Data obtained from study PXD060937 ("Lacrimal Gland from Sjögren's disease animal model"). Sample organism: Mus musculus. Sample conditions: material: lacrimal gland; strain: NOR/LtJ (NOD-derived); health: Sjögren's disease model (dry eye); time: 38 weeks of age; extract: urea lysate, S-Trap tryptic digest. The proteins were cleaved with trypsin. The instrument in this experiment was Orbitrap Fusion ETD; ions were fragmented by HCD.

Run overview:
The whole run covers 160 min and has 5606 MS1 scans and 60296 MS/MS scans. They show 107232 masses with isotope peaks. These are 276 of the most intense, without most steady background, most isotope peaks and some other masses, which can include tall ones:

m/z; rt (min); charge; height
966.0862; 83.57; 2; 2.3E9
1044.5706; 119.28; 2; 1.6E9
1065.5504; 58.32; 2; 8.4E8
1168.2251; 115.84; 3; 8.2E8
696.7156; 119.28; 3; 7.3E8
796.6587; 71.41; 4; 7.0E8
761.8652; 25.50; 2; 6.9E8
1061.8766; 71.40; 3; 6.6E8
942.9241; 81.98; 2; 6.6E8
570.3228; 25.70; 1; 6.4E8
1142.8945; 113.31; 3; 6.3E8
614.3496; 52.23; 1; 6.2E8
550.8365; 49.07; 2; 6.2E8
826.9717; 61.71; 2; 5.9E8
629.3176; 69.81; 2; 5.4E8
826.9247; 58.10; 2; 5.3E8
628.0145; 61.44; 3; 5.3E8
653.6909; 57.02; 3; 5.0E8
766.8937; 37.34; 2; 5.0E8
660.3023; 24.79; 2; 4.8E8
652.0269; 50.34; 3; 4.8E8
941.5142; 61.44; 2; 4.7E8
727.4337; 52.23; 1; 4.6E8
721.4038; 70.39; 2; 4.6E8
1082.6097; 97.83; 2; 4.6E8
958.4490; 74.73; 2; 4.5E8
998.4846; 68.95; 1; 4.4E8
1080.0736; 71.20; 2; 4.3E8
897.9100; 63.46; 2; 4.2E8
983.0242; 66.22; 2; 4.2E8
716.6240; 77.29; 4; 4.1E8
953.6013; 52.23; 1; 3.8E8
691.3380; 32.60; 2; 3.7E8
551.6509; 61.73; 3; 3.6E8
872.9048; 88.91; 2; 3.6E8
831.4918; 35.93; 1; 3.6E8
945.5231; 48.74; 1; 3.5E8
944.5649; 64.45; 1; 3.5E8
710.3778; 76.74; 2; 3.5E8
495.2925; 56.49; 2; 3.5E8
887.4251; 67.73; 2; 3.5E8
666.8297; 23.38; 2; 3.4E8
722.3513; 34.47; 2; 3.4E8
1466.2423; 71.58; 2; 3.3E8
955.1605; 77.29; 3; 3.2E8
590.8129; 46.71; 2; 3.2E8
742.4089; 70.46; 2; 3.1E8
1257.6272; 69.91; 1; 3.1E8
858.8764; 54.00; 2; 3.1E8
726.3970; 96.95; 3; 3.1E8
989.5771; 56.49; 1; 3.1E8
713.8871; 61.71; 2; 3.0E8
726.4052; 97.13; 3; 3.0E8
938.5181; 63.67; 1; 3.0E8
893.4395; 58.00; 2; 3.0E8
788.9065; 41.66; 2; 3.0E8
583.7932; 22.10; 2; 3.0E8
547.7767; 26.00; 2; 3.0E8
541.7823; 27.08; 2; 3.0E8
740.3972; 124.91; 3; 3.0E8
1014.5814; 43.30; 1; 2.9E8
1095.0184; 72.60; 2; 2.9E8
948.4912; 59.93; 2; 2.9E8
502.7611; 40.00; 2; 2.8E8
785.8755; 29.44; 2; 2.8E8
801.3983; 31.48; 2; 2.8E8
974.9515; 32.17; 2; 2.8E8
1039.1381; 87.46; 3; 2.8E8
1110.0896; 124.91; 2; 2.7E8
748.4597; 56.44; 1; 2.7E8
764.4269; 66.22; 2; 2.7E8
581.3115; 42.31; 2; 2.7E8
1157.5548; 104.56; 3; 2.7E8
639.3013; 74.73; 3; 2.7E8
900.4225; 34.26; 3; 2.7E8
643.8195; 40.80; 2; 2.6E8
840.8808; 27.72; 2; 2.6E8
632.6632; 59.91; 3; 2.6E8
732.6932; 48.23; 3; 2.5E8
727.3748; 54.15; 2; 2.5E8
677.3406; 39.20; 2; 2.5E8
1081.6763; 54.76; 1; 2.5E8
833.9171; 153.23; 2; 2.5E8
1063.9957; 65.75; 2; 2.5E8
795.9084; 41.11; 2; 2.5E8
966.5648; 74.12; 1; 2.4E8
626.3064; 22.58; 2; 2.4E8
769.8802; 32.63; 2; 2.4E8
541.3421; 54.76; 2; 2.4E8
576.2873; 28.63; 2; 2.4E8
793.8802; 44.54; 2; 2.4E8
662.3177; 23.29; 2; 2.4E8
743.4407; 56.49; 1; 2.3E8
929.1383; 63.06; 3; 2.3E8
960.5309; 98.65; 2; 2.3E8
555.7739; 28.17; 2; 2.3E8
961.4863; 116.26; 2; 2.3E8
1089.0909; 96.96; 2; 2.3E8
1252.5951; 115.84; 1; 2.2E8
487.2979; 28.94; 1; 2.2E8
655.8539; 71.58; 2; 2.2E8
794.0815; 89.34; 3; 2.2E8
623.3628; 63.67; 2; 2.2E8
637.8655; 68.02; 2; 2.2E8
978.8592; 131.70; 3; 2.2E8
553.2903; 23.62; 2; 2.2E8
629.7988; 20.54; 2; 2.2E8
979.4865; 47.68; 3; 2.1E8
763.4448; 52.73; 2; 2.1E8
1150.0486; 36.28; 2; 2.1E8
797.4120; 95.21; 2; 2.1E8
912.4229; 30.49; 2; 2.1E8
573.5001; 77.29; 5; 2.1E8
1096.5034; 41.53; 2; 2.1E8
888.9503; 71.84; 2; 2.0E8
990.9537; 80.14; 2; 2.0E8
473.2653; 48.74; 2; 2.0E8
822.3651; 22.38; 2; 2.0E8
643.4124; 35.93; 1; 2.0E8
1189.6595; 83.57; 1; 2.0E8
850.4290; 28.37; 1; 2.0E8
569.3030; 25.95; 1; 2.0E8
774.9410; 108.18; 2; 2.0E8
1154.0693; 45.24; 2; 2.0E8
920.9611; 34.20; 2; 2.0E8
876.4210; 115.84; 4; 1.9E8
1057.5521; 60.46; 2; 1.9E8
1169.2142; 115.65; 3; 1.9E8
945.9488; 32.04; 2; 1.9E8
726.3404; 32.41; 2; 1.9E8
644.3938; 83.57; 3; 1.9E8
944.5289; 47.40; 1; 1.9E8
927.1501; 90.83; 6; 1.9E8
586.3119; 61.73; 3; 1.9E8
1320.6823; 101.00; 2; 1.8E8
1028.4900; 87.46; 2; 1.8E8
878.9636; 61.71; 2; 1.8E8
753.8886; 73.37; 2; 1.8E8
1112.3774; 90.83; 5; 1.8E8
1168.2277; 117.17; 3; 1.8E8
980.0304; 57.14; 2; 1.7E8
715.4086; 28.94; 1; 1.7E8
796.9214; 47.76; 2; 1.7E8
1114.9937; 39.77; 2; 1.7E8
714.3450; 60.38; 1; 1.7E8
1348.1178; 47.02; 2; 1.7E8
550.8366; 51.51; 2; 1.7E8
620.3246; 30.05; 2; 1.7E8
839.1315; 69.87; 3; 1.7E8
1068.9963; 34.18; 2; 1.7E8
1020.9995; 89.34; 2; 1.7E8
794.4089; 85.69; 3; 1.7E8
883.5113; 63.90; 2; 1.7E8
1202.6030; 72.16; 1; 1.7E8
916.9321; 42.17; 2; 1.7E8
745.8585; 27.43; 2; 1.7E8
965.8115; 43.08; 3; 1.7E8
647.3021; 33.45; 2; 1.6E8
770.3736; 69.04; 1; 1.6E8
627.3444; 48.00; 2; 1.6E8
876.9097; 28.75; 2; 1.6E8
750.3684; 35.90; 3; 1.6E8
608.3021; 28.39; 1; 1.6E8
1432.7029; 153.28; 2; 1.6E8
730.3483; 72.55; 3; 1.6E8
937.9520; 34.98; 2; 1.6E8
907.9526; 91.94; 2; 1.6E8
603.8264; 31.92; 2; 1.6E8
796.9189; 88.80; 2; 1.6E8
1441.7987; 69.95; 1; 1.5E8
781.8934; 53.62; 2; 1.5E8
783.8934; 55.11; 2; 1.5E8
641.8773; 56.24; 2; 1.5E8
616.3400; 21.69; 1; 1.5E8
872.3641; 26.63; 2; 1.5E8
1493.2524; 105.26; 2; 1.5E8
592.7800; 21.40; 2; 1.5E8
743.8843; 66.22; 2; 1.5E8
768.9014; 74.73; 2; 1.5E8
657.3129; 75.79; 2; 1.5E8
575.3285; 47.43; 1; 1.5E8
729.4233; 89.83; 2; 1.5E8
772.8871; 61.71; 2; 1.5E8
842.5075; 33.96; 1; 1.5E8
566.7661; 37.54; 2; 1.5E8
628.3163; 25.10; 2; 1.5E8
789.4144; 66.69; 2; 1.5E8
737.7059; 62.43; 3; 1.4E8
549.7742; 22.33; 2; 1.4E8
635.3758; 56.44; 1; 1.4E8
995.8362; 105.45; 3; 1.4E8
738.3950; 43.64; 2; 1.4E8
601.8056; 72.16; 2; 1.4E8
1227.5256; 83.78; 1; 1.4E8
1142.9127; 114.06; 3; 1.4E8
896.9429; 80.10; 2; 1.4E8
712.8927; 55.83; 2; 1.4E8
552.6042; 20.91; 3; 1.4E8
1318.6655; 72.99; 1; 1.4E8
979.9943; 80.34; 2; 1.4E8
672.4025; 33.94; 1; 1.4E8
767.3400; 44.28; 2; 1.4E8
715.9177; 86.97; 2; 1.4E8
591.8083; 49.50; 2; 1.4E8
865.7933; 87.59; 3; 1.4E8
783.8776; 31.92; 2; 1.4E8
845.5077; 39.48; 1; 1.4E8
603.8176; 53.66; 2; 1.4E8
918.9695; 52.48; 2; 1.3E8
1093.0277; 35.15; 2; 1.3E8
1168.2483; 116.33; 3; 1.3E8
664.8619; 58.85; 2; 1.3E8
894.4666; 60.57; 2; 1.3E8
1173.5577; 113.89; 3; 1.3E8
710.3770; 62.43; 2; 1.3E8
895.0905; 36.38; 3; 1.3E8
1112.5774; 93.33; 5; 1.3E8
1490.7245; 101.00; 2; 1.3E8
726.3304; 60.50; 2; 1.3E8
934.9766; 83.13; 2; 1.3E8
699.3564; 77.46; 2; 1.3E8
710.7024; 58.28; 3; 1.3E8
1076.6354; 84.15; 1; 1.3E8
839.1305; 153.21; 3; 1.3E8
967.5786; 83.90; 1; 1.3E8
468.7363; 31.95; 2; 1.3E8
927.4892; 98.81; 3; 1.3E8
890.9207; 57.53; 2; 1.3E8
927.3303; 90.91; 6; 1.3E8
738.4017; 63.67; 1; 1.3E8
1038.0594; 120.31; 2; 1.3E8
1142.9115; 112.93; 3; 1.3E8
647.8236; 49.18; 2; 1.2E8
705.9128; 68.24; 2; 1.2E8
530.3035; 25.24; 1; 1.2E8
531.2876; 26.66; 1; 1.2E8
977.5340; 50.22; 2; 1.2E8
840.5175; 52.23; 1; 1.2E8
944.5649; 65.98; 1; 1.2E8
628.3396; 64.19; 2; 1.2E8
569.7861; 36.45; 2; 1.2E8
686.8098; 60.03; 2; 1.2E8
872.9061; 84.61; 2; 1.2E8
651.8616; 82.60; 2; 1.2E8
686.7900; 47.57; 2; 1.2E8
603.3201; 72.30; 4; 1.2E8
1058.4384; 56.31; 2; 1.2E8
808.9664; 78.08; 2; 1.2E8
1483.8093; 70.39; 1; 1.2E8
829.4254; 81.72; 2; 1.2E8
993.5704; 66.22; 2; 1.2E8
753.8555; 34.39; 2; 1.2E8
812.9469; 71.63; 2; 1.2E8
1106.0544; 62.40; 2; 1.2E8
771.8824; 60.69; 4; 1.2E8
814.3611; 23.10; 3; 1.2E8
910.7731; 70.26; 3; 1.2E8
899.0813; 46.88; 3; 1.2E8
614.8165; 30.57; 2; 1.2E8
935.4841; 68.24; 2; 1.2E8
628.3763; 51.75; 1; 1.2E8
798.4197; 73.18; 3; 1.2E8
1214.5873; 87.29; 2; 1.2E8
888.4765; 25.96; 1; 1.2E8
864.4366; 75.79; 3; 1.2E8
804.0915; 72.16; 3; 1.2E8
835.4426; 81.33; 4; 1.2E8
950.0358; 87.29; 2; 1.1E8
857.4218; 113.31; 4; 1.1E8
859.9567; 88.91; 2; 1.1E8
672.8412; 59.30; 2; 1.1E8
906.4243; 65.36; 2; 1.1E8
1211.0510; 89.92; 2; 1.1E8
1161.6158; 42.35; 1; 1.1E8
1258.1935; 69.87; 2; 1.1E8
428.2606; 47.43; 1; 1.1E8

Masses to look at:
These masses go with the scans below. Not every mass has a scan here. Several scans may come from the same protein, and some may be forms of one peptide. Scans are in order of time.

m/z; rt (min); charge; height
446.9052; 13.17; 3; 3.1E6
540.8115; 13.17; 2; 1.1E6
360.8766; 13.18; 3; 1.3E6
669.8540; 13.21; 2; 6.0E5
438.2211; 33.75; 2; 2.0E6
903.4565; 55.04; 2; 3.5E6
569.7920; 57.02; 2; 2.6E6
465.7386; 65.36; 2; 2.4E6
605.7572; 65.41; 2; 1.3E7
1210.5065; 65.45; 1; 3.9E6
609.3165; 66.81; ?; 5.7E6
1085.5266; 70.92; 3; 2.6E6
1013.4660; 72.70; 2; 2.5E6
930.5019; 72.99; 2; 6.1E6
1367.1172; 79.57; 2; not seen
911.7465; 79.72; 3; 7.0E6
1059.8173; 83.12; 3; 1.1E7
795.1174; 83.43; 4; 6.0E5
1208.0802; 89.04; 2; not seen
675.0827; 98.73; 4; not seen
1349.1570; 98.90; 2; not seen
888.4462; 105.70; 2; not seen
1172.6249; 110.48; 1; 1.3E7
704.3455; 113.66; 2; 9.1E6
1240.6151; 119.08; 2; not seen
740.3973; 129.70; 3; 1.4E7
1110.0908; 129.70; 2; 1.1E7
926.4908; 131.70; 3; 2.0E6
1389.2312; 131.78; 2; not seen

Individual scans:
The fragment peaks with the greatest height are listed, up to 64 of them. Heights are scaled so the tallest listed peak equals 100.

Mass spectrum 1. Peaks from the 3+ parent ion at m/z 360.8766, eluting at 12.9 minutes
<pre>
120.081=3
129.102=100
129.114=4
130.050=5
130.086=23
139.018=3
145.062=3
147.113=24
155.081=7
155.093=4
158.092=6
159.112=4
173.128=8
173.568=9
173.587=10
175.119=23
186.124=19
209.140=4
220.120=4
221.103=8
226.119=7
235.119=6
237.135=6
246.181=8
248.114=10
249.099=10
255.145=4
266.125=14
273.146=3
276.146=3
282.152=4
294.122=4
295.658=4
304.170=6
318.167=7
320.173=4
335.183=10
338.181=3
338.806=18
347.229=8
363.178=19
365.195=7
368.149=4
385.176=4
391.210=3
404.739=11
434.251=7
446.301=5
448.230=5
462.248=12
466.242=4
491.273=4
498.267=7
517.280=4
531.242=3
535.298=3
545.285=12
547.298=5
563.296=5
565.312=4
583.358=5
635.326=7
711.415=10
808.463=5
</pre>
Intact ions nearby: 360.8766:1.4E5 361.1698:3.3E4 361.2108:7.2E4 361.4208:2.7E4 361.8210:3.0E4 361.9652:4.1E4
Candidate sequences:
  SGKPGAHVTVK (confidence 99%)
Ion assignments: 129.102 = y1-H2O, 130.086 = y1-NH3, 145.062 = b2, 147.113 = y1, 226.119 = int. PGA, 246.181 = y2, 255.145 = b3-H2O, 266.125 = int. GAH, 318.167 = b7++, 320.173 = int. HVT-H2O, 338.181 = int. HVT, 347.229 = y3, 363.178 = int. PGAH, 365.195 = int. GAHV, 404.739 = y8++, 446.301 = y4, 462.248 = int. PGAHV, 498.267 = b6, 563.296 = int. PGAHVT, 583.358 = y5, 635.326 = b7, 711.415 = y7, 808.463 = y8

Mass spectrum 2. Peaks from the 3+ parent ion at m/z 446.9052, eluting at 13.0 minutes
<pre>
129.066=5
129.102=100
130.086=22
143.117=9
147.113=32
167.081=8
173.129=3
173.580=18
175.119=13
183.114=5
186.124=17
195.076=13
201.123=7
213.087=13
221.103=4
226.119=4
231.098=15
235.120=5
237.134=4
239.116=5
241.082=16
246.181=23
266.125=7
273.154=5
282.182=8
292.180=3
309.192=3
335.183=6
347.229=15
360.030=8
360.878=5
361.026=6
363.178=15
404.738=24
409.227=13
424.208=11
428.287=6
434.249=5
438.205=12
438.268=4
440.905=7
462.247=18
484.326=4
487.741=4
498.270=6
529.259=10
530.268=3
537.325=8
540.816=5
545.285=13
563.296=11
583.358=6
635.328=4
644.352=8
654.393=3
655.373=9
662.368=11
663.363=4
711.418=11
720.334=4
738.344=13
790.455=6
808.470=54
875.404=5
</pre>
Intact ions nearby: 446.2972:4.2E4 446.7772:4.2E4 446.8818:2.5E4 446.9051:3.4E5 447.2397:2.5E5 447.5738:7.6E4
Compared with scan 1, this peptide measures about 258.09 Da heavier. The two peak together, so the shorter may have broken off the longer in the ion source. The peaks in common include that scan's y1, y2, y3, y5, y7, y8 and y8++.
Candidate sequences:
  EESGKPGAHVTVK (confidence 99%)
Ion assignments: 129.102 = y1-H2O, 130.086 = y1-NH3, 147.113 = y1, 226.119 = int. PGA, 231.098 = a2, 241.082 = b2-H2O, 246.181 = y2, 266.125 = b5++, 273.154 = int. SGK, 292.180 = y5++, 347.229 = y3, 360.878 = y11+++, 363.178 = int. PGAH, 404.738 = y8++, 428.287 = y4-H2O, 438.205 = b9-H2O++, 440.905 = prec-H2O+++, 462.247 = int. PGAHV, 487.741 = b10-H2O++, 540.816 = y11++, 563.296 = int. PGAHVT, 583.358 = y5, 654.393 = y6, 711.418 = y7, 738.344 = b8-H2O, 790.455 = y8-H2O, 808.470 = y8, 875.404 = b9-H2O

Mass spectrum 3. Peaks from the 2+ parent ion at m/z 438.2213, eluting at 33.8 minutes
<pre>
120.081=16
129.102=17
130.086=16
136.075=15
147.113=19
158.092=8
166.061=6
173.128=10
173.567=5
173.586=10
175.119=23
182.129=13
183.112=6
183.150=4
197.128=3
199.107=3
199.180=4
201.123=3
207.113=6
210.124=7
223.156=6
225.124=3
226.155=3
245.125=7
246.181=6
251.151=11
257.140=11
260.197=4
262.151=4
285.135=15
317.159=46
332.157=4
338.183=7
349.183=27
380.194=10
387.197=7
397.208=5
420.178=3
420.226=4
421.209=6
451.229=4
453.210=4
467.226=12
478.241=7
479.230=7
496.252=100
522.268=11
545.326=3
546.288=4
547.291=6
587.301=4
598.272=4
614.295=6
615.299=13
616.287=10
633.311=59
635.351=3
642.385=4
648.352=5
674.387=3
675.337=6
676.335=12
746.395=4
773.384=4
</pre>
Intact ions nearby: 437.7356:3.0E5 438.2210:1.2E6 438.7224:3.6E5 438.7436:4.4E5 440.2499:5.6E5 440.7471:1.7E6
Candidate sequences:
  [+42.0106]-SIHFSSR (confidence 99%)
Ion assignments: 120.081 = imm. F, 158.092 = y1-NH3, 175.119 = y1, 223.156 = int. IH-CO, 225.124 = b2-H2O, 245.125 = y2-NH3, 251.151 = int. IH, 257.140 = int. HF-CO, 262.151 = y2, 285.135 = int. HF, 317.159 = y5++, 332.157 = y3-NH3, 349.183 = y3, 380.194 = b3, 478.241 = y4-H2O, 479.230 = y4-NH3, 496.252 = y4, 614.295 = b5, 615.299 = y5-H2O, 616.287 = y5-NH3, 633.311 = y5, 746.395 = y6

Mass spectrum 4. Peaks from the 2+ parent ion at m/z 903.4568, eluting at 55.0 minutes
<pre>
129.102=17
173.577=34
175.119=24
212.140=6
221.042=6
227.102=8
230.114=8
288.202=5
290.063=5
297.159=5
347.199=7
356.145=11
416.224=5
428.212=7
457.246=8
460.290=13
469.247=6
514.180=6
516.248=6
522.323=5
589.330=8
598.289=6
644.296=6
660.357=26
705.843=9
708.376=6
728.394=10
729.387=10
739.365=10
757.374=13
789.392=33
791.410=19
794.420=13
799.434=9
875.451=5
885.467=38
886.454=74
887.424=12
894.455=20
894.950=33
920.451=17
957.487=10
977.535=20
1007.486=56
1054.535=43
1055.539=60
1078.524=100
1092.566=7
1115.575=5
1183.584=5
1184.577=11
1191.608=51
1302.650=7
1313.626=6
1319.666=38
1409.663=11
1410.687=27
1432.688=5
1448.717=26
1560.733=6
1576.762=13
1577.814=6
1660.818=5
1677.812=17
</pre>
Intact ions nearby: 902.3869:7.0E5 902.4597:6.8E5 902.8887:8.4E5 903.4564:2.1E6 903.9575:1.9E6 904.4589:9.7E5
Candidate sequences:
  KTQEQLASEMAELTAR (confidence 99%)
Ion assignments: 175.119 = y1, 212.140 = b2-H2O, 230.114 = int. TQ, 347.199 = y3, 460.290 = y4, 469.247 = b4-H2O, 589.330 = y5, 598.289 = b5-NH3, 660.357 = y6, 728.394 = b6, 791.410 = y7, 799.434 = b7, 886.454 = b8, 894.455 = prec-H2O++, 894.950 = prec-NH3++, 920.451 = y8, 1007.486 = y9, 1078.524 = y10, 1191.608 = y11, 1302.650 = y12-NH3, 1319.666 = y12, 1448.717 = y13, 1560.733 = b14, 1576.762 = y14, 1677.812 = y15

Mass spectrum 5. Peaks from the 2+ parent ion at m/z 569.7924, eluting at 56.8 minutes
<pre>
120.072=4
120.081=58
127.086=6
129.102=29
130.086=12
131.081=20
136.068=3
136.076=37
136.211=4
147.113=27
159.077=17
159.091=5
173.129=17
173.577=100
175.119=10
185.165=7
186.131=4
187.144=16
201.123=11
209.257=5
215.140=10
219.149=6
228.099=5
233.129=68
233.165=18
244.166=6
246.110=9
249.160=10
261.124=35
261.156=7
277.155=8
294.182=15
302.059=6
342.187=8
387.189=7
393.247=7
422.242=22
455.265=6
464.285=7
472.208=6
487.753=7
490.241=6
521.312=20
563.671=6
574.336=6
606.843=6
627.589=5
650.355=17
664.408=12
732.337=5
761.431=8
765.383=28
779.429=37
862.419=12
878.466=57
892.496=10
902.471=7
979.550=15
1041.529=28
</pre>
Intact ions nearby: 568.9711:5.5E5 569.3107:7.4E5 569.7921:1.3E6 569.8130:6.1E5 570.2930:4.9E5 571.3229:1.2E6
Candidate sequences:
  PYIDEVGAFK (confidence 99%)
Ion assignments: 120.081 = imm. F, 129.102 = y1-H2O, 130.086 = y1-NH3, 136.076 = imm. Y, 147.113 = y1, 233.129 = a2, 261.124 = b2, 261.156 = y5++, 277.155 = y2-NH3, 294.182 = y2, 422.242 = y4, 521.312 = y5, 650.355 = y6, 765.383 = y7, 878.466 = y8, 1041.529 = y9

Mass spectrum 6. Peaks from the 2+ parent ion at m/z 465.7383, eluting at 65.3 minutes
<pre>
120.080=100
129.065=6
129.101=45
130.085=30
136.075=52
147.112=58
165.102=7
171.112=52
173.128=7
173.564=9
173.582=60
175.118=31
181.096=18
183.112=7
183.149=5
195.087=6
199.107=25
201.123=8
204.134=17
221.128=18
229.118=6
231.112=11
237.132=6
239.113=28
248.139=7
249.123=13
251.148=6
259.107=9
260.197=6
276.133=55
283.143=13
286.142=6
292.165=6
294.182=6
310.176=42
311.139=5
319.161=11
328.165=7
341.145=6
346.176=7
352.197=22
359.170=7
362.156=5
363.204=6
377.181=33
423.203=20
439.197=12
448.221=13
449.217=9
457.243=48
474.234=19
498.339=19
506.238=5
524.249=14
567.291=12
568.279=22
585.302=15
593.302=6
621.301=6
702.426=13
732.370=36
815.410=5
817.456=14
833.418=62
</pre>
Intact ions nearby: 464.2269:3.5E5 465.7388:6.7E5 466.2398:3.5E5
Candidate sequences:
  PTFQFYK (confidence 99%)
Ion assignments: 120.080 = imm. F, 129.101 = y1-H2O, 130.085 = y1-NH3, 136.075 = imm. Y, 147.112 = y1, 171.112 = a2, 181.096 = b2-H2O, 199.107 = b2, 221.128 = int. TF-CO, 231.112 = int. TF-H2O, 248.139 = int. FQ-CO, 249.123 = int. TF, 276.133 = int. FQ, 283.143 = int. FY-CO, 292.165 = y2-H2O, 310.176 = y2, 311.139 = int. FY, 328.165 = b3-H2O, 346.176 = b3, 359.170 = int. TFQ-H2O, 377.181 = int. TFQ, 423.203 = int. FQF, 439.197 = int. QFY, 457.243 = y3, 474.234 = b4, 524.249 = int. TFQF, 567.291 = y4-H2O, 568.279 = y4-NH3, 585.302 = y4, 621.301 = b5, 732.370 = y5, 815.410 = y6-H2O, 833.418 = y6

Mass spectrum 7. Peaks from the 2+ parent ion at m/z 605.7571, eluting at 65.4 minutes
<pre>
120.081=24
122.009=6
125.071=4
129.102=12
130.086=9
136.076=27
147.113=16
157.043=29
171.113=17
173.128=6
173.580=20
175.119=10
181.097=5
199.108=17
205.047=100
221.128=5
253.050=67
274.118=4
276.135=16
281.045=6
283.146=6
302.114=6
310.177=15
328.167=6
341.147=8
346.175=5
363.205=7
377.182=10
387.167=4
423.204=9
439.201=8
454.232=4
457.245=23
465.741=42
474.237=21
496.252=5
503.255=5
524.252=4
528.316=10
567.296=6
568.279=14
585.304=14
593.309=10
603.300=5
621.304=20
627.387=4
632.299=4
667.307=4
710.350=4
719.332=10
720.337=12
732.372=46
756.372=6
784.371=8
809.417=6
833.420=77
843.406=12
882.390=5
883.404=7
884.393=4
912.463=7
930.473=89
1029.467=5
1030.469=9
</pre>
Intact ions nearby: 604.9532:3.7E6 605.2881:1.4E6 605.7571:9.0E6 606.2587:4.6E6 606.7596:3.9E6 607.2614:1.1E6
Against scan 6, this peptide measures about 280.04 Da heavier. The peaks in common include that scan's y1, y2, y3, y4, y5 and y6.
Candidate sequences:
  C[+45.9877]MPTFQFYK (confidence 99%)
Ion assignments: 120.081 = imm. F, 122.009 = a1, 129.102 = y1-H2O, 130.086 = y1-NH3, 136.076 = imm. Y, 147.113 = y1, 171.113 = int. PT-CO, 181.097 = int. PT-H2O, 199.108 = int. PT, 253.050 = a2, 276.135 = int. FQ, 281.045 = b2, 310.177 = y2, 328.167 = int. PTF-H2O, 346.175 = int. PTF, 377.182 = int. TFQ, 423.204 = int. FQF, 439.201 = int. QFY, 457.245 = y3, 465.741 = y7++, 474.237 = int. PTFQ, 524.252 = int. TFQF, 567.296 = y4-H2O, 568.279 = y4-NH3, 585.304 = y4, 621.304 = int. PTFQF, 732.372 = y5, 784.371 = int. PTFQFY, 833.420 = y6, 912.463 = y7-H2O, 930.473 = y7
Another precursor seems to contribute: ETPENLVFYSENVDR [z=3] - 175.119 = y1, 503.255 = y4, 632.299 = y5, 719.332 = y6, 882.390 = y7, 1029.467 = y8

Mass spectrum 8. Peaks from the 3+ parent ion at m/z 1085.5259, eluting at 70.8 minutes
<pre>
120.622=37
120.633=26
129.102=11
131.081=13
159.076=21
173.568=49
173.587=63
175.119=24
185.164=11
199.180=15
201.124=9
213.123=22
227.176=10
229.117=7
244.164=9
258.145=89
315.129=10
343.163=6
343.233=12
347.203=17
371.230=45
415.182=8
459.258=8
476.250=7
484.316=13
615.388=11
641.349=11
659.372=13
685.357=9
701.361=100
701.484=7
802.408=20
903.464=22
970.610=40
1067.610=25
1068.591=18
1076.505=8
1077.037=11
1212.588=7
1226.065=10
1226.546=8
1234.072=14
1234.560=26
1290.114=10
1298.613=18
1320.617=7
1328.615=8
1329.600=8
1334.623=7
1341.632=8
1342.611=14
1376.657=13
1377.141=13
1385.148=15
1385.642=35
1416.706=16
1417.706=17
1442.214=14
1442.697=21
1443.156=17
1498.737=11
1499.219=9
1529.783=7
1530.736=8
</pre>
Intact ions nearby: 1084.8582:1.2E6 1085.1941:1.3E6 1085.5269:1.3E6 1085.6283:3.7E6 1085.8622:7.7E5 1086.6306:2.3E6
Candidate sequences:
  SAVLISSKPGCFVAGADINMLSSCTTPQEATR (confidence 90%)
Ion assignments: 131.081 = a2, 159.076 = b2, 175.119 = y1, 258.145 = b3, 315.129 = int. AGAD, 343.163 = int. DIN, 343.233 = a4, 347.203 = y3, 371.230 = b4, 476.250 = y4, 484.316 = b5, 701.361 = y6, 802.408 = y7, 903.464 = y8, 1226.065 = y24-H2O++, 1226.546 = y24-NH3++, 1290.114 = y25-H2O++, 1342.611 = y26++, 1377.141 = y27-H2O++, 1442.697 = y28++, 1499.219 = y29++

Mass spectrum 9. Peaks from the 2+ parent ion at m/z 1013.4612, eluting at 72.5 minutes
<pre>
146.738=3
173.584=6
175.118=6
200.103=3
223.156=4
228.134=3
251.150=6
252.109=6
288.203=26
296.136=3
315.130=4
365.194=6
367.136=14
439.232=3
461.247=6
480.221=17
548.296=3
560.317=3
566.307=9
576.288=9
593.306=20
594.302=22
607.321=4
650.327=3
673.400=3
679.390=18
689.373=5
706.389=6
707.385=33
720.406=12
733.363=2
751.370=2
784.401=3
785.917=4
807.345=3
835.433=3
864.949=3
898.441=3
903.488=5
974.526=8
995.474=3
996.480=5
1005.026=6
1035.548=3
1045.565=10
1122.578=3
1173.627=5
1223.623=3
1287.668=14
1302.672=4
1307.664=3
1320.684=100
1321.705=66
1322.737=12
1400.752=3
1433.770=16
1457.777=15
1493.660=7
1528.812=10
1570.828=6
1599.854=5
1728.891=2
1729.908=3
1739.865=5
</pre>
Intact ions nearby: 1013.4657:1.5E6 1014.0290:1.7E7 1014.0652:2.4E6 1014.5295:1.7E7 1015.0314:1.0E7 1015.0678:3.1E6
Candidate sequences:
  YLQQPDC[+45.9877]LLVGTNMDNR (confidence 60%)
Ion assignments: 175.118 = y1, 807.345 = y7, 1493.660 = y13
Another precursor seems to contribute: AGAVGTHLPTSSLDIFGDLR [z=2] - 200.103 = b3, 288.203 = y2, 594.302 = b7, 607.321 = y5, 707.385 = b8, 720.406 = y6, 835.433 = y7, 1035.548 = y9, 1122.578 = y10, 1223.623 = y11, 1307.664 = b14, 1320.684 = y12, 1433.770 = y13, 1570.828 = y14, 1728.891 = y16, 1739.865 = b18

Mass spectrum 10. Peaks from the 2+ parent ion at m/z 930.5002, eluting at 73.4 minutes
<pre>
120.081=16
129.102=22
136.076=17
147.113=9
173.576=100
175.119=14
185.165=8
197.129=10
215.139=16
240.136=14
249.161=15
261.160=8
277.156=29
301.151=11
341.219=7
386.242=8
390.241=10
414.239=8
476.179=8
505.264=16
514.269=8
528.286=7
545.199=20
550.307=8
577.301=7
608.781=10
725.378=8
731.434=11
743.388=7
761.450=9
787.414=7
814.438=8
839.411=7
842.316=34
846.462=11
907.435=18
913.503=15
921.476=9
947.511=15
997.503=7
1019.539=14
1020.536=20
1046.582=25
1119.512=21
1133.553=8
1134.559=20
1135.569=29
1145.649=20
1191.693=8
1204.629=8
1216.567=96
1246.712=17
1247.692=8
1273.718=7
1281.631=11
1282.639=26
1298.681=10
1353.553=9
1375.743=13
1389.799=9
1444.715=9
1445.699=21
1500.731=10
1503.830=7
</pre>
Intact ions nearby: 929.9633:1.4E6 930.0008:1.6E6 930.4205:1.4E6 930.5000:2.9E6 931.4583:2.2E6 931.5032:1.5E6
Candidate sequences:
  KENIETVVTGSLDDLVK (confidence 90%)
Ion assignments: 129.102 = y1-H2O, 147.113 = y1, 240.136 = b2-H2O, 814.438 = b7, 846.462 = y8, 913.503 = b8, 947.511 = y9, 1046.582 = y10, 1145.649 = y11, 1375.743 = y13

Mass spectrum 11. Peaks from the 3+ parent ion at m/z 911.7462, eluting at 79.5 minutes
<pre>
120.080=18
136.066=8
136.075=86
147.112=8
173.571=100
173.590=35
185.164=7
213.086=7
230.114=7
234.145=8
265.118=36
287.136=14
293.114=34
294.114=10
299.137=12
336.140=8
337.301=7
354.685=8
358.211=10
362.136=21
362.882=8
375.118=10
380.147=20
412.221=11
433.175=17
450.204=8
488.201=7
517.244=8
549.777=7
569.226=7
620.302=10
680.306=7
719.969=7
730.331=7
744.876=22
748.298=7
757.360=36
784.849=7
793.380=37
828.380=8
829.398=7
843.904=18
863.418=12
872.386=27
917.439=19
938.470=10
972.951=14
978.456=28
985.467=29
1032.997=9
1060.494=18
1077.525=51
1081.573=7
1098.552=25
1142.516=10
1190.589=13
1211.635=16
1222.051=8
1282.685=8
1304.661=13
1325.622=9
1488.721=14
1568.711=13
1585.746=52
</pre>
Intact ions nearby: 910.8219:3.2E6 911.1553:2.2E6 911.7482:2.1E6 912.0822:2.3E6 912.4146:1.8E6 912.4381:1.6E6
Candidate sequences:
  YESAYGTQFTPC[+45.9877]QLLLDHANNSSK (confidence 99%)
Ion assignments: 120.080 = imm. F, 136.075 = imm. Y, 147.112 = y1, 230.114 = int. TQ, 234.145 = y2, 265.118 = a2, 287.136 = int. GTQ, 293.114 = b2, 362.136 = b3-H2O, 375.118 = int. PC[+45.9877]Q, 380.147 = b3, 433.175 = b4-H2O, 488.201 = int. PC[+45.9877]QL, 549.777 = y10++, 620.302 = y6, 757.360 = y7, 793.380 = y14++, 843.904 = y15++, 872.386 = y8, 917.439 = y16++, 972.951 = y17-NH3++, 985.467 = y9, 1060.494 = y19++, 1098.552 = y10, 1211.635 = y11, 1488.721 = y13, 1568.711 = y14-NH3, 1585.746 = y14
Another precursor seems to contribute: MGFPSNIVDSAAENMIK [z=2] - 336.140 = b3, 978.456 = y9, 1077.525 = y10, 1304.661 = y12

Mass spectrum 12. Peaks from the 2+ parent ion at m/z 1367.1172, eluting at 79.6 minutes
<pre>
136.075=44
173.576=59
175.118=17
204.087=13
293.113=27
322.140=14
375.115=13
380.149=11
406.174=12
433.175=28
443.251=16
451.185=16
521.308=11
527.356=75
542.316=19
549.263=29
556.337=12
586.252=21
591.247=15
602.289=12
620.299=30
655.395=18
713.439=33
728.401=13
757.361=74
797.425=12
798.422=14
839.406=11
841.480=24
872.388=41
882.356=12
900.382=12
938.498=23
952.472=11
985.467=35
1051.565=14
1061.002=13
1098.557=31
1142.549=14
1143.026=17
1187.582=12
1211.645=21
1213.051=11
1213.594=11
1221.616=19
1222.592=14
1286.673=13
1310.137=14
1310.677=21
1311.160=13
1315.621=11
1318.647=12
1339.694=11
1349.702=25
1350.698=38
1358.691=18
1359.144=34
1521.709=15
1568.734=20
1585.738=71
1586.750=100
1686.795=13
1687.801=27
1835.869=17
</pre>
Same neutral mass as scan 11, in a different charge state and at about the same time. Recurring here: that scan's b3, y6, y7, y8, y9, y10, y11 and y14.
Candidate sequences:
  YESAYGTQFTPC[+45.9877]QLLLDHANNSSK (confidence 99%)
Ion assignments: 136.075 = imm. Y, 293.113 = b2, 322.140 = int. SAY, 375.115 = int. PC[+45.9877]Q, 380.149 = b3, 433.175 = b4-H2O, 451.185 = b4, 549.263 = y5, 602.289 = y6-H2O, 620.299 = y6, 757.361 = y7, 872.388 = y8, 882.356 = b8-H2O, 900.382 = b8, 985.467 = y9, 1098.557 = y10, 1211.645 = y11, 1339.694 = y12, 1568.734 = y14-NH3, 1585.738 = y14, 1586.750 = y14 13C, 1686.795 = y15

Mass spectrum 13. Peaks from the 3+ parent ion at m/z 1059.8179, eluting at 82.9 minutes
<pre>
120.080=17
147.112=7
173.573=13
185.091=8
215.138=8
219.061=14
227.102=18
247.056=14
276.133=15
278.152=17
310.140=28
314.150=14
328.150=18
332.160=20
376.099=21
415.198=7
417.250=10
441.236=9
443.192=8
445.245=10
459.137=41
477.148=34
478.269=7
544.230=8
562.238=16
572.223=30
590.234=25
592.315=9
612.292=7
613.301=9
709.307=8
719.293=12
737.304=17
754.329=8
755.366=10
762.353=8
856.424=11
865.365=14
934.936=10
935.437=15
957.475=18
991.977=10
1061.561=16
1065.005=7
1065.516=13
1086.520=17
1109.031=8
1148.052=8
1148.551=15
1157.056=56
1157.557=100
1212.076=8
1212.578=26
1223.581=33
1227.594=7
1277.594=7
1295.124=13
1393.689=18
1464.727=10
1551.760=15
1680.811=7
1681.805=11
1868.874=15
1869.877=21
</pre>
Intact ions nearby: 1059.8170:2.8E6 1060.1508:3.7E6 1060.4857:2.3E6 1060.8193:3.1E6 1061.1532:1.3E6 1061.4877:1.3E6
Candidate sequences:
  C[+45.9877]PETLFQPSFIGMESAGIHETTYNSIMK (confidence 99%)
Ion assignments: 120.080 = imm. F, 147.112 = y1, 185.091 = int. PS, 215.138 = int. TL, 219.061 = a2, 227.102 = int. PE, 247.056 = b2, 276.133 = int. FQ, 278.152 = y2, 310.140 = int. PET-H2O, 314.150 = int. PSF-H2O, 328.150 = int. PET, 332.160 = int. PSF, 376.099 = b3, 441.236 = int. PETL, 445.245 = int. PSFI, 459.137 = b4-H2O, 477.148 = b4, 478.269 = y4, 562.238 = a5, 572.223 = b5-H2O, 590.234 = b5, 592.315 = y5, 612.292 = y10++, 709.307 = a6, 719.293 = b6-H2O, 737.304 = b6, 755.366 = y6, 856.424 = y7, 865.365 = b7, 934.936 = y17++, 935.437 = y17++ 13C, 957.475 = y8, 1065.005 = y19++, 1065.516 = y19++ 13C, 1086.520 = y9, 1148.052 = y21-H2O++, 1148.551 = y21-NH3++, 1157.056 = y21++, 1157.557 = y21++ 13C, 1212.076 = y22-H2O++, 1212.578 = y22-NH3++, 1223.581 = y10, 1393.689 = y12, 1464.727 = y13, 1551.760 = y14, 1680.811 = y15, 1681.805 = y15 13C, 1868.874 = y17, 1869.877 = y17 13C

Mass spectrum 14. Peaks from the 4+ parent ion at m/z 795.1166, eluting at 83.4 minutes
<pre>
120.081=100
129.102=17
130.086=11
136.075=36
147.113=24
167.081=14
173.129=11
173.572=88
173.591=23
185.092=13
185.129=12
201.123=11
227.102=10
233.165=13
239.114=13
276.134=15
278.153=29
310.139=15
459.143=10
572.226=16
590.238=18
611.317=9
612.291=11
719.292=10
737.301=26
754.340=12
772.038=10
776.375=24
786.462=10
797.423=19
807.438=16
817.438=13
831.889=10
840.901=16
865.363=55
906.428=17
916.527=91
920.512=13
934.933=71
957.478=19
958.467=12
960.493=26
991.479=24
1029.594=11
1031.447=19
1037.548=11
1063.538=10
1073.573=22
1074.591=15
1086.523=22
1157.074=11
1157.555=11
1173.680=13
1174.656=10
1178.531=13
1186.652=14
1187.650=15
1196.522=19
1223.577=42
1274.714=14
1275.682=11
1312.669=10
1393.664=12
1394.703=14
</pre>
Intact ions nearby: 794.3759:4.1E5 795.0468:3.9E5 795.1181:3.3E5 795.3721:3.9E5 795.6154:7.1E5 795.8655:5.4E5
Same neutral mass as scan 13, in a different charge state. Recurring here: that scan's y1, y2, y8, y9, y10, y10++, y12 and y17++.
Candidate sequences:
  C[+45.9877]PETLFQPSFIGMESAGIHETTYNSIMK (confidence 99%)
Ion assignments: 120.081 = imm. F, 129.102 = y1-H2O, 130.086 = y1-NH3, 136.075 = imm. Y, 147.113 = y1, 167.081 = int. PS-H2O, 173.129 = int. SI-CO, 185.092 = int. PS, 201.123 = int. SI, 227.102 = int. PE, 276.134 = int. FQ, 278.153 = y2, 459.143 = b4-H2O, 572.226 = b5-H2O, 590.238 = b5, 612.291 = y10++, 719.292 = b6-H2O, 737.301 = b6, 776.375 = y14++, 831.889 = y15-H2O++, 840.901 = y15++, 865.363 = b7, 906.428 = y16++, 934.933 = y17++, 957.478 = y8, 991.479 = y18++, 1031.447 = b9-H2O, 1086.523 = y9, 1196.522 = b10, 1223.577 = y10, 1393.664 = y12

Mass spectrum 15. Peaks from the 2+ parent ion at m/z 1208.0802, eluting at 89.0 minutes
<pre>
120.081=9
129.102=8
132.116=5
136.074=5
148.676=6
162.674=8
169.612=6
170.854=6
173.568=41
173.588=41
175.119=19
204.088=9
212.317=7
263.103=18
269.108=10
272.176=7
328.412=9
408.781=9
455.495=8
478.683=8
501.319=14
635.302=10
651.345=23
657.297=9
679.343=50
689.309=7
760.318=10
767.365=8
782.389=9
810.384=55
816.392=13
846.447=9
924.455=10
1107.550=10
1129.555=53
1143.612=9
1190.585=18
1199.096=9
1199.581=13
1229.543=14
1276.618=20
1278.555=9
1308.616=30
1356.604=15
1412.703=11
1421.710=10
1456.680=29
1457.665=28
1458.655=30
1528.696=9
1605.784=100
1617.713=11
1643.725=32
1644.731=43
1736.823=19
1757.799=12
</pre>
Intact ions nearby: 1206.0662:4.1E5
Candidate sequences:
  LADELHMPSLPEMMFGDNVLR (confidence 90%)
Ion assignments: 120.081 = imm. F, 175.119 = y1, 501.319 = y4, 651.345 = a6, 679.343 = b6, 782.389 = a7, 810.384 = b7, 1107.550 = b10, 1199.096 = prec-H2O++, 1199.581 = prec-NH3++, 1308.616 = y11, 1421.710 = y12, 1605.784 = y14, 1736.823 = y15

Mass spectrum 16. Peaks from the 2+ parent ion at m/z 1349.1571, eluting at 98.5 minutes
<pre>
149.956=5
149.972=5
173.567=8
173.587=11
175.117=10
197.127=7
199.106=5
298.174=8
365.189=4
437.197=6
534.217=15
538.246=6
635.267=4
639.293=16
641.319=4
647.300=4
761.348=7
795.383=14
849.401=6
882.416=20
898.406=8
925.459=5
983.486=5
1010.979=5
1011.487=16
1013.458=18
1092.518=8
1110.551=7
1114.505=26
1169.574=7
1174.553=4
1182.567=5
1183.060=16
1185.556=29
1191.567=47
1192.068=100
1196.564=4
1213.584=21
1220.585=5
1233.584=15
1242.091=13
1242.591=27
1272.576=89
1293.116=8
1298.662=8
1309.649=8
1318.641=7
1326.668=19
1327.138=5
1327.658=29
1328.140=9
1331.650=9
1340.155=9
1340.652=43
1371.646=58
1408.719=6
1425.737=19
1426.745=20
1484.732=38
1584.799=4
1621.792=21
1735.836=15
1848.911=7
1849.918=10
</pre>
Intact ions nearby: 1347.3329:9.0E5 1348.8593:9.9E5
Candidate sequences:
  LTTPTYGDLNHLVSATMSGVTTC[+45.9877]LR (confidence 99%)
Ion assignments: 175.117 = y1, 197.127 = b2-H2O, 199.106 = int. TP, 298.174 = b3-H2O, 437.197 = y3, 534.217 = int. PTYGD, 538.246 = y4, 639.293 = y5, 647.300 = int. PTYGDL, 795.383 = y7, 849.401 = b8, 882.416 = y8, 1010.979 = y19++, 1013.458 = y9, 1092.518 = y20++, 1114.505 = y10, 1182.567 = y22-H2O++, 1183.060 = y22-NH3++, 1185.556 = y11, 1191.567 = y22++, 1192.068 = y22++ 13C, 1196.564 = b11-NH3, 1213.584 = b11, 1233.584 = y23-NH3++, 1242.091 = y23++, 1242.591 = y23++ 13C, 1272.576 = y12, 1309.649 = b12-NH3, 1326.668 = b12, 1340.155 = prec-H2O++, 1340.652 = prec-NH3++, 1371.646 = y13, 1408.719 = b13-NH3, 1425.737 = b13, 1426.745 = b13 13C, 1484.732 = y14, 1621.792 = y15, 1735.836 = y16, 1848.911 = y17, 1849.918 = y17 13C

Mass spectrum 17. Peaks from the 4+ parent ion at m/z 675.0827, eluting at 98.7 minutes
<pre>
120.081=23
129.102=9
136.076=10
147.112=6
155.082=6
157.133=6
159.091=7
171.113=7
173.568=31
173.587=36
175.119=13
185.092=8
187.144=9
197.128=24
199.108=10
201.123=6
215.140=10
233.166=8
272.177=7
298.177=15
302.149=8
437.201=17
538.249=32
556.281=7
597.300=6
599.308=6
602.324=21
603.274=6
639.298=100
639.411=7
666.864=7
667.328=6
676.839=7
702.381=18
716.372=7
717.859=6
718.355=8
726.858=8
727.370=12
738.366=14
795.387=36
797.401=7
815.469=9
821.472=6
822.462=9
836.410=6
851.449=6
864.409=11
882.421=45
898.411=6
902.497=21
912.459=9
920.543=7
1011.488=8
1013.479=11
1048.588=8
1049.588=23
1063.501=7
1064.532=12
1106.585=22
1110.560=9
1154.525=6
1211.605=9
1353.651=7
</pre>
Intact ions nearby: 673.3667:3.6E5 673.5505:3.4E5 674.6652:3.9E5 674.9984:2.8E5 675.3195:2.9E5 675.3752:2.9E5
Same neutral mass as scan 16, in a different charge state and at about the same time. The peaks in common include scan 16's y1, y3, y4, y5, y7 and y8.
Candidate sequences:
  LTTPTYGDLNHLVSATMSGVTTC[+45.9877]LR (confidence 90%)
Ion assignments: 136.076 = imm. Y, 171.113 = int. TP-CO, 175.119 = y1, 187.144 = a2, 197.128 = b2-H2O, 199.108 = int. TP, 201.123 = int. VT, 215.140 = b2, 298.177 = b3-H2O, 437.201 = y3, 538.249 = y4, 639.298 = y5, 738.366 = y6, 795.387 = y7, 864.409 = y8-H2O, 882.421 = y8

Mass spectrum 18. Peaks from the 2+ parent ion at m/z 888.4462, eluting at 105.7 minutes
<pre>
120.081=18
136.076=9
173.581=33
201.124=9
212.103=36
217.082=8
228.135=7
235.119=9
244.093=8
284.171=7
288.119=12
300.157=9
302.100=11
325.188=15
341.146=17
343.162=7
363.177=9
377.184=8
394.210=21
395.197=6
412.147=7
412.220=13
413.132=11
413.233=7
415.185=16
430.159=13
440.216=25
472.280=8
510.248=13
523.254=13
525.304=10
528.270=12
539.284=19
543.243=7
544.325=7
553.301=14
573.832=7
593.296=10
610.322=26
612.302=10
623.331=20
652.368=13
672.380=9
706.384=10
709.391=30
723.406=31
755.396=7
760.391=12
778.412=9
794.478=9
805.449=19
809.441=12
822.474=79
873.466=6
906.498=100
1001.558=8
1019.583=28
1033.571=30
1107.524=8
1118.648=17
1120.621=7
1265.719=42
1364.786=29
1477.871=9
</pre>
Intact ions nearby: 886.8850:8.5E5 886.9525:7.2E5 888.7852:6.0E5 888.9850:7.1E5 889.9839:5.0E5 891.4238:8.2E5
Candidate sequences: not identified
Part of the spectrum fits: LPENVVAVPNLSEAVQDADLLVFVIPHQFIHK [z=4] - 284.171 = y2, 544.325 = y4, 553.301 = b5, 652.368 = b6, 672.380 = y5, 723.406 = b7, 809.441 = y6, 822.474 = b8, 906.498 = y7, 1019.583 = y8, 1033.571 = b10, 1118.648 = y9, 1265.719 = y10, 1364.786 = y11, 1477.871 = y12

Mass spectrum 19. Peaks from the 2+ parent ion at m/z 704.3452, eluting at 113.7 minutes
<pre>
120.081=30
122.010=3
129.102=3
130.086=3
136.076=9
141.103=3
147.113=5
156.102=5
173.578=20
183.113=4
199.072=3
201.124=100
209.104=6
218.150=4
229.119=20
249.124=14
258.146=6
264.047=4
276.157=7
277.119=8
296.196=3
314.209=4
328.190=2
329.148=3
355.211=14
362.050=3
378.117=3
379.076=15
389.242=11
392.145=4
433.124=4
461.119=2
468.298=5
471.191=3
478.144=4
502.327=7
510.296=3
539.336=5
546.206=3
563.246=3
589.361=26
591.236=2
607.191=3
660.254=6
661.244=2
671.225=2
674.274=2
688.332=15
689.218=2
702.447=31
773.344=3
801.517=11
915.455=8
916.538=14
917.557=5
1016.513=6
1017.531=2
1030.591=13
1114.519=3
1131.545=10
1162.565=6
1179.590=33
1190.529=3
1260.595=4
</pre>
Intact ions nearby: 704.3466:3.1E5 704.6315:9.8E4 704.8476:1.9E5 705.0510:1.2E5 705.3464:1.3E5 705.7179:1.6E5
Candidate sequences:
  DIC[+45.9877]NDVLSLLEK (confidence 99%)
Ion assignments: 129.102 = y1-H2O, 130.086 = y1-NH3, 147.113 = y1, 201.124 = a2, 229.119 = b2, 258.146 = y2-H2O, 264.047 = int. C[+45.9877]N, 276.157 = y2, 296.196 = int. LSL-H2O, 314.209 = int. LSL, 328.190 = int. DVL, 329.148 = int. NDV, 378.117 = b3, 379.076 = int. C[+45.9877]ND, 389.242 = y3, 478.144 = int. C[+45.9877]NDV, 502.327 = y4, 589.361 = y5, 607.191 = b5, 702.447 = y6, 801.517 = y7, 916.538 = y8, 1030.591 = y9, 1114.519 = b10-H2O, 1162.565 = y10-NH3, 1179.590 = y10
Another precursor seems to contribute: FQSSAVM[+15.9949]ALQEASEAYLVGLFEDTNLC[+45.9877]AIHAK [z=5] - 218.150 = y2, 355.211 = y3, 468.298 = y4, 539.336 = y5, 688.332 = y6, 915.455 = y8, 1016.513 = y9

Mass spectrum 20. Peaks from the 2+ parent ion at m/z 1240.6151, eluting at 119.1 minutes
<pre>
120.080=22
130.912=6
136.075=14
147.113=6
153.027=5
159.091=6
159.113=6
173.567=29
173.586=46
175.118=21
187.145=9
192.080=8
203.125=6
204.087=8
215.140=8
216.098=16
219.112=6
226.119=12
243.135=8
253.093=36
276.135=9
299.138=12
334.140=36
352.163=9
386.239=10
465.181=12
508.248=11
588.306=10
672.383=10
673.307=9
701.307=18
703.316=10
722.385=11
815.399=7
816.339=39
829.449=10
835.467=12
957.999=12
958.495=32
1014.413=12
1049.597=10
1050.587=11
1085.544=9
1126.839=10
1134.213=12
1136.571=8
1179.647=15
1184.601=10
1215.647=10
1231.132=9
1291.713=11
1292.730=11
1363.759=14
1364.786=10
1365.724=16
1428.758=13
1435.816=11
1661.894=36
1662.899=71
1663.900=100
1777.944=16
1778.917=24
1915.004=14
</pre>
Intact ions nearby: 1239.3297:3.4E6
Candidate sequences: unknown

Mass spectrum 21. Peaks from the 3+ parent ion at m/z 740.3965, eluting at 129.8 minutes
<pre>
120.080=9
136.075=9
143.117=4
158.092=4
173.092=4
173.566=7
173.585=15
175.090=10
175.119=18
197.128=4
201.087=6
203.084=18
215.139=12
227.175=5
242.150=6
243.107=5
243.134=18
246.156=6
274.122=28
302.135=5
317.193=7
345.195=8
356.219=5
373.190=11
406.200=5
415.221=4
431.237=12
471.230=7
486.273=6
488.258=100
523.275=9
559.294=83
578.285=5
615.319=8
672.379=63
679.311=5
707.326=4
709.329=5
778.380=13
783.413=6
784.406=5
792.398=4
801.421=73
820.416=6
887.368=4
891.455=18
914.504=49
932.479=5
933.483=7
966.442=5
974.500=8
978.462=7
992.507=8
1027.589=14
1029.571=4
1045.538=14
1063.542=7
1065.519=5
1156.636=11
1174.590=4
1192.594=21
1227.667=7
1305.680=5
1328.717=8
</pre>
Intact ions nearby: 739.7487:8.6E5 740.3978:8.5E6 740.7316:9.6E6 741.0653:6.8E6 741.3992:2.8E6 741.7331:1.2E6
Candidate sequences:
  MAAVLEYLTAEILELAGNAAR (confidence 99%)
Ion assignments: 136.075 = imm. Y, 158.092 = y1-NH3, 173.092 = int. TA, 175.090 = a2, 175.119 = y1, 197.128 = int. LT-H2O, 201.087 = int. AE, 203.084 = b2, 215.139 = int. LT, 227.175 = int. IL, 242.150 = int. AAV, 243.107 = int. AGN, 243.134 = int. LE, 246.156 = y2, 274.122 = b3, 302.135 = int. TAE, 317.193 = y3, 345.195 = a4, 356.219 = int. EIL, 373.190 = b4, 406.200 = int. LEY, 415.221 = int. LTAE, 431.237 = y4, 471.230 = y5-NH3, 486.273 = b5, 488.258 = y5, 559.294 = y6, 615.319 = b6, 672.379 = y7, 778.380 = b7, 783.413 = y8-H2O, 801.421 = y8, 891.455 = b8, 914.504 = y9, 974.500 = b9-H2O, 992.507 = b9, 1027.589 = y10, 1045.538 = b10-H2O, 1063.542 = b10, 1156.636 = y11, 1174.590 = b11-H2O, 1192.594 = b11, 1227.667 = y12, 1305.680 = b12, 1328.717 = y13

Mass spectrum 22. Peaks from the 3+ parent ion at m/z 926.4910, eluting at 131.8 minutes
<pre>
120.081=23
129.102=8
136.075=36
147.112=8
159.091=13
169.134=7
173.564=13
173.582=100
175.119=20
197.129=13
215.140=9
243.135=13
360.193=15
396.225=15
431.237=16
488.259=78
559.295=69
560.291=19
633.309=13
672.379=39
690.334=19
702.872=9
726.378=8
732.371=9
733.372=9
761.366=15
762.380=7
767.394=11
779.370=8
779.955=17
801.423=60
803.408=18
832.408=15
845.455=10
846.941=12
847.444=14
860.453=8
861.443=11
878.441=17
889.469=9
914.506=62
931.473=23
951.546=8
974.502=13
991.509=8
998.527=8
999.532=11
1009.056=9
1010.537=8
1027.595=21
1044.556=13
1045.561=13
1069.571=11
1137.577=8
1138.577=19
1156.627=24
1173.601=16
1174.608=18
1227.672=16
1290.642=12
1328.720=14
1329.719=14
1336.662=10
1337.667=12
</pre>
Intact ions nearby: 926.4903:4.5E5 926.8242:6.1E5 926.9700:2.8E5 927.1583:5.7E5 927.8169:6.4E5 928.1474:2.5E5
Against scan 21, the neutral mass is about 558.28 Da heavier. Recurring here: that scan's y5, y7, y8, y9, y10, y11, y12 and y13. Moved by the same mass: that scan's b2 to 761.366 (b8 here), b3 to 832.408 (b9 here), b4 to 931.473 (b10 here), b5 to 1044.556 (b11 here), b6 to 1173.601 (b12 here).
Candidate sequences:
  AGAPVYMAAVLEYLTAEILELAGNAAR (confidence 99%)
Ion assignments: 136.075 = imm. Y, 169.134 = int. PV-CO, 175.119 = y1, 197.129 = int. PV, 215.140 = int. LT, 243.135 = int. LE, 360.193 = int. PVY, 396.225 = b5, 431.237 = y4, 488.259 = y5, 633.309 = int. PVYMAA, 672.379 = y7, 690.334 = b7, 733.372 = a8, 761.366 = b8, 801.423 = y8, 832.408 = b9, 914.506 = y9, 931.473 = b10, 1009.056 = y19++, 1027.595 = y10, 1044.556 = b11, 1045.561 = b11 13C, 1156.627 = y11, 1173.601 = b12, 1174.608 = b12 13C, 1227.672 = y12, 1328.720 = y13, 1329.719 = y13 13C, 1336.662 = b13, 1337.667 = b13 13C

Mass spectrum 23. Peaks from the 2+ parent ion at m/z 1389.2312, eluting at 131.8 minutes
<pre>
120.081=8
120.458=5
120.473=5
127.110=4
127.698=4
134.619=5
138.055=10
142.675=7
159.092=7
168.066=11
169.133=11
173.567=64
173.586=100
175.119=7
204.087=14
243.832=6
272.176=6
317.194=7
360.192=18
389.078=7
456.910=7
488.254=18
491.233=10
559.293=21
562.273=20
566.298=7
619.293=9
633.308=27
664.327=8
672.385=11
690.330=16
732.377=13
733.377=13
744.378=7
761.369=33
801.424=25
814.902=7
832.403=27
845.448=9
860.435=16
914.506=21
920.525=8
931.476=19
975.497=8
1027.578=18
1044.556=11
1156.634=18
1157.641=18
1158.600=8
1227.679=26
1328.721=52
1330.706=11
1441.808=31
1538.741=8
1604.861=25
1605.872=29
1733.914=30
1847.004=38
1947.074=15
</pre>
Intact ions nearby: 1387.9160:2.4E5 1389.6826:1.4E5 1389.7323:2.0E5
Same neutral mass as scan 22, at another charge and at about the same time. The peaks in common include that scan's y5, y7, y8, y9, y10, y11, y12 and y13.
Candidate sequences:
  AGAPVYMAAVLEYLTAEILELAGNAAR (confidence 99%)
Ion assignments: 175.119 = y1, 317.194 = y3, 360.192 = int. PVY, 488.254 = y5, 491.233 = int. PVYM, 559.293 = b6, 562.273 = int. PVYMA, 633.308 = int. PVYMAA, 672.385 = y7, 690.330 = b7, 733.377 = a8, 761.369 = b8, 801.424 = y8, 832.403 = b9, 914.506 = y9, 931.476 = b10, 1027.578 = y10, 1044.556 = b11, 1156.634 = y11, 1157.641 = y11 13C, 1227.679 = y12, 1328.721 = y13, 1441.808 = y14, 1604.861 = y15, 1605.872 = y15 13C, 1733.914 = y16, 1847.004 = y17

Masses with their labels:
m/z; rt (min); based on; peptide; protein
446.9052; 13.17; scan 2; EESGKPGAHVTVK; Hnrnpa2b1
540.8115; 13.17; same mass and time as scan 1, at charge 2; SGKPGAHVTVK; Hnrnpa2b1
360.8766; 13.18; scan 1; SGKPGAHVTVK; Hnrnpa2b1
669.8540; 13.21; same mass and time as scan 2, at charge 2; EESGKPGAHVTVK; Hnrnpa2b1
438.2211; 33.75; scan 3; [+42.0106]-SIHFSSR; Krt7 (or a close relative)
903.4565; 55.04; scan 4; KTQEQLASEMAELTAR; Msn
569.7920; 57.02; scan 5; PYIDEVGAFK; Mpz
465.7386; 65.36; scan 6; PTFQFYK; Txn (or a close relative)
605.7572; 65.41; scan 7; C[+45.9877]MPTFQFYK; Txn
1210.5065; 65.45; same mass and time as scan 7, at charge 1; C[+45.9877]MPTFQFYK; Txn
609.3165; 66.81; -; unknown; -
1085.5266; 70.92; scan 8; SAVLISSKPGCFVAGADINMLSSCTTPQEATR; Hadha
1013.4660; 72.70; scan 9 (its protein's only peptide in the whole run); YLQQPDC[+45.9877]LLVGTNMDNR (uncertain); Pgp, if the peptide is right (rests on one peptide)
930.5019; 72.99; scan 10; KENIETVVTGSLDDLVK; Skic8
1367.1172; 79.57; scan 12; YESAYGTQFTPC[+45.9877]QLLLDHANNSSK; Hadha
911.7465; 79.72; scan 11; YESAYGTQFTPC[+45.9877]QLLLDHANNSSK; Hadha
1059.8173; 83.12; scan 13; C[+45.9877]PETLFQPSFIGMESAGIHETTYNSIMK; Actc1 (or a close relative)
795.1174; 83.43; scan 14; C[+45.9877]PETLFQPSFIGMESAGIHETTYNSIMK; Actc1 (or a close relative)
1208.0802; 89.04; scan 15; LADELHMPSLPEMMFGDNVLR; Tiprl
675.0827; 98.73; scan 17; LTTPTYGDLNHLVSATMSGVTTC[+45.9877]LR; Tubb4b (or a close relative)
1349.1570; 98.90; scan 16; LTTPTYGDLNHLVSATMSGVTTC[+45.9877]LR; Tubb4b (or a close relative)
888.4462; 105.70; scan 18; unknown; -
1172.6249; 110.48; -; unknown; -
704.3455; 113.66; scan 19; DIC[+45.9877]NDVLSLLEK; Ywhaz
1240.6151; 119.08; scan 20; unknown; -
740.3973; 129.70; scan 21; MAAVLEYLTAEILELAGNAAR; Hist2h2aa1 (or a close relative)
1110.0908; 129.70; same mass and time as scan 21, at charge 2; MAAVLEYLTAEILELAGNAAR; Hist2h2aa1 (or a close relative)
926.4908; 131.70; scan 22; AGAPVYMAAVLEYLTAEILELAGNAAR; Hist2h2aa1 (or a close relative)
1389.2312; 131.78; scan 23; AGAPVYMAAVLEYLTAEILELAGNAAR; Hist2h2aa1 (or a close relative)

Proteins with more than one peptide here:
- Scans 1 and 2: 2 peptides of Heterogeneous nuclear ribonucleoproteins A2/B1 (Hnrnpa2b1, O88569). These scans cover residues 100-112 of its 353 residues.
- Scans 6 and 7: 2 peptides of Thioredoxin (Txn, P10639). These scans cover residues 73-81 of its 105 residues. 1 of the peptides could also come from a close relative.
- Scans 8, 11 and 12: 2 peptides of Trifunctional enzyme subunit alpha, mitochondrial (Hadha, Q8BMS1). These scans cover residues 87-118 and 736-759 of its 763 residues.
- Scans 21, 22 and 23: 2 peptides of Histone H2A type 2-A (Hist2h2aa1, Q6GSS7). These scans cover residues 46-72 of its 130 residues. Each could also come from a close relative.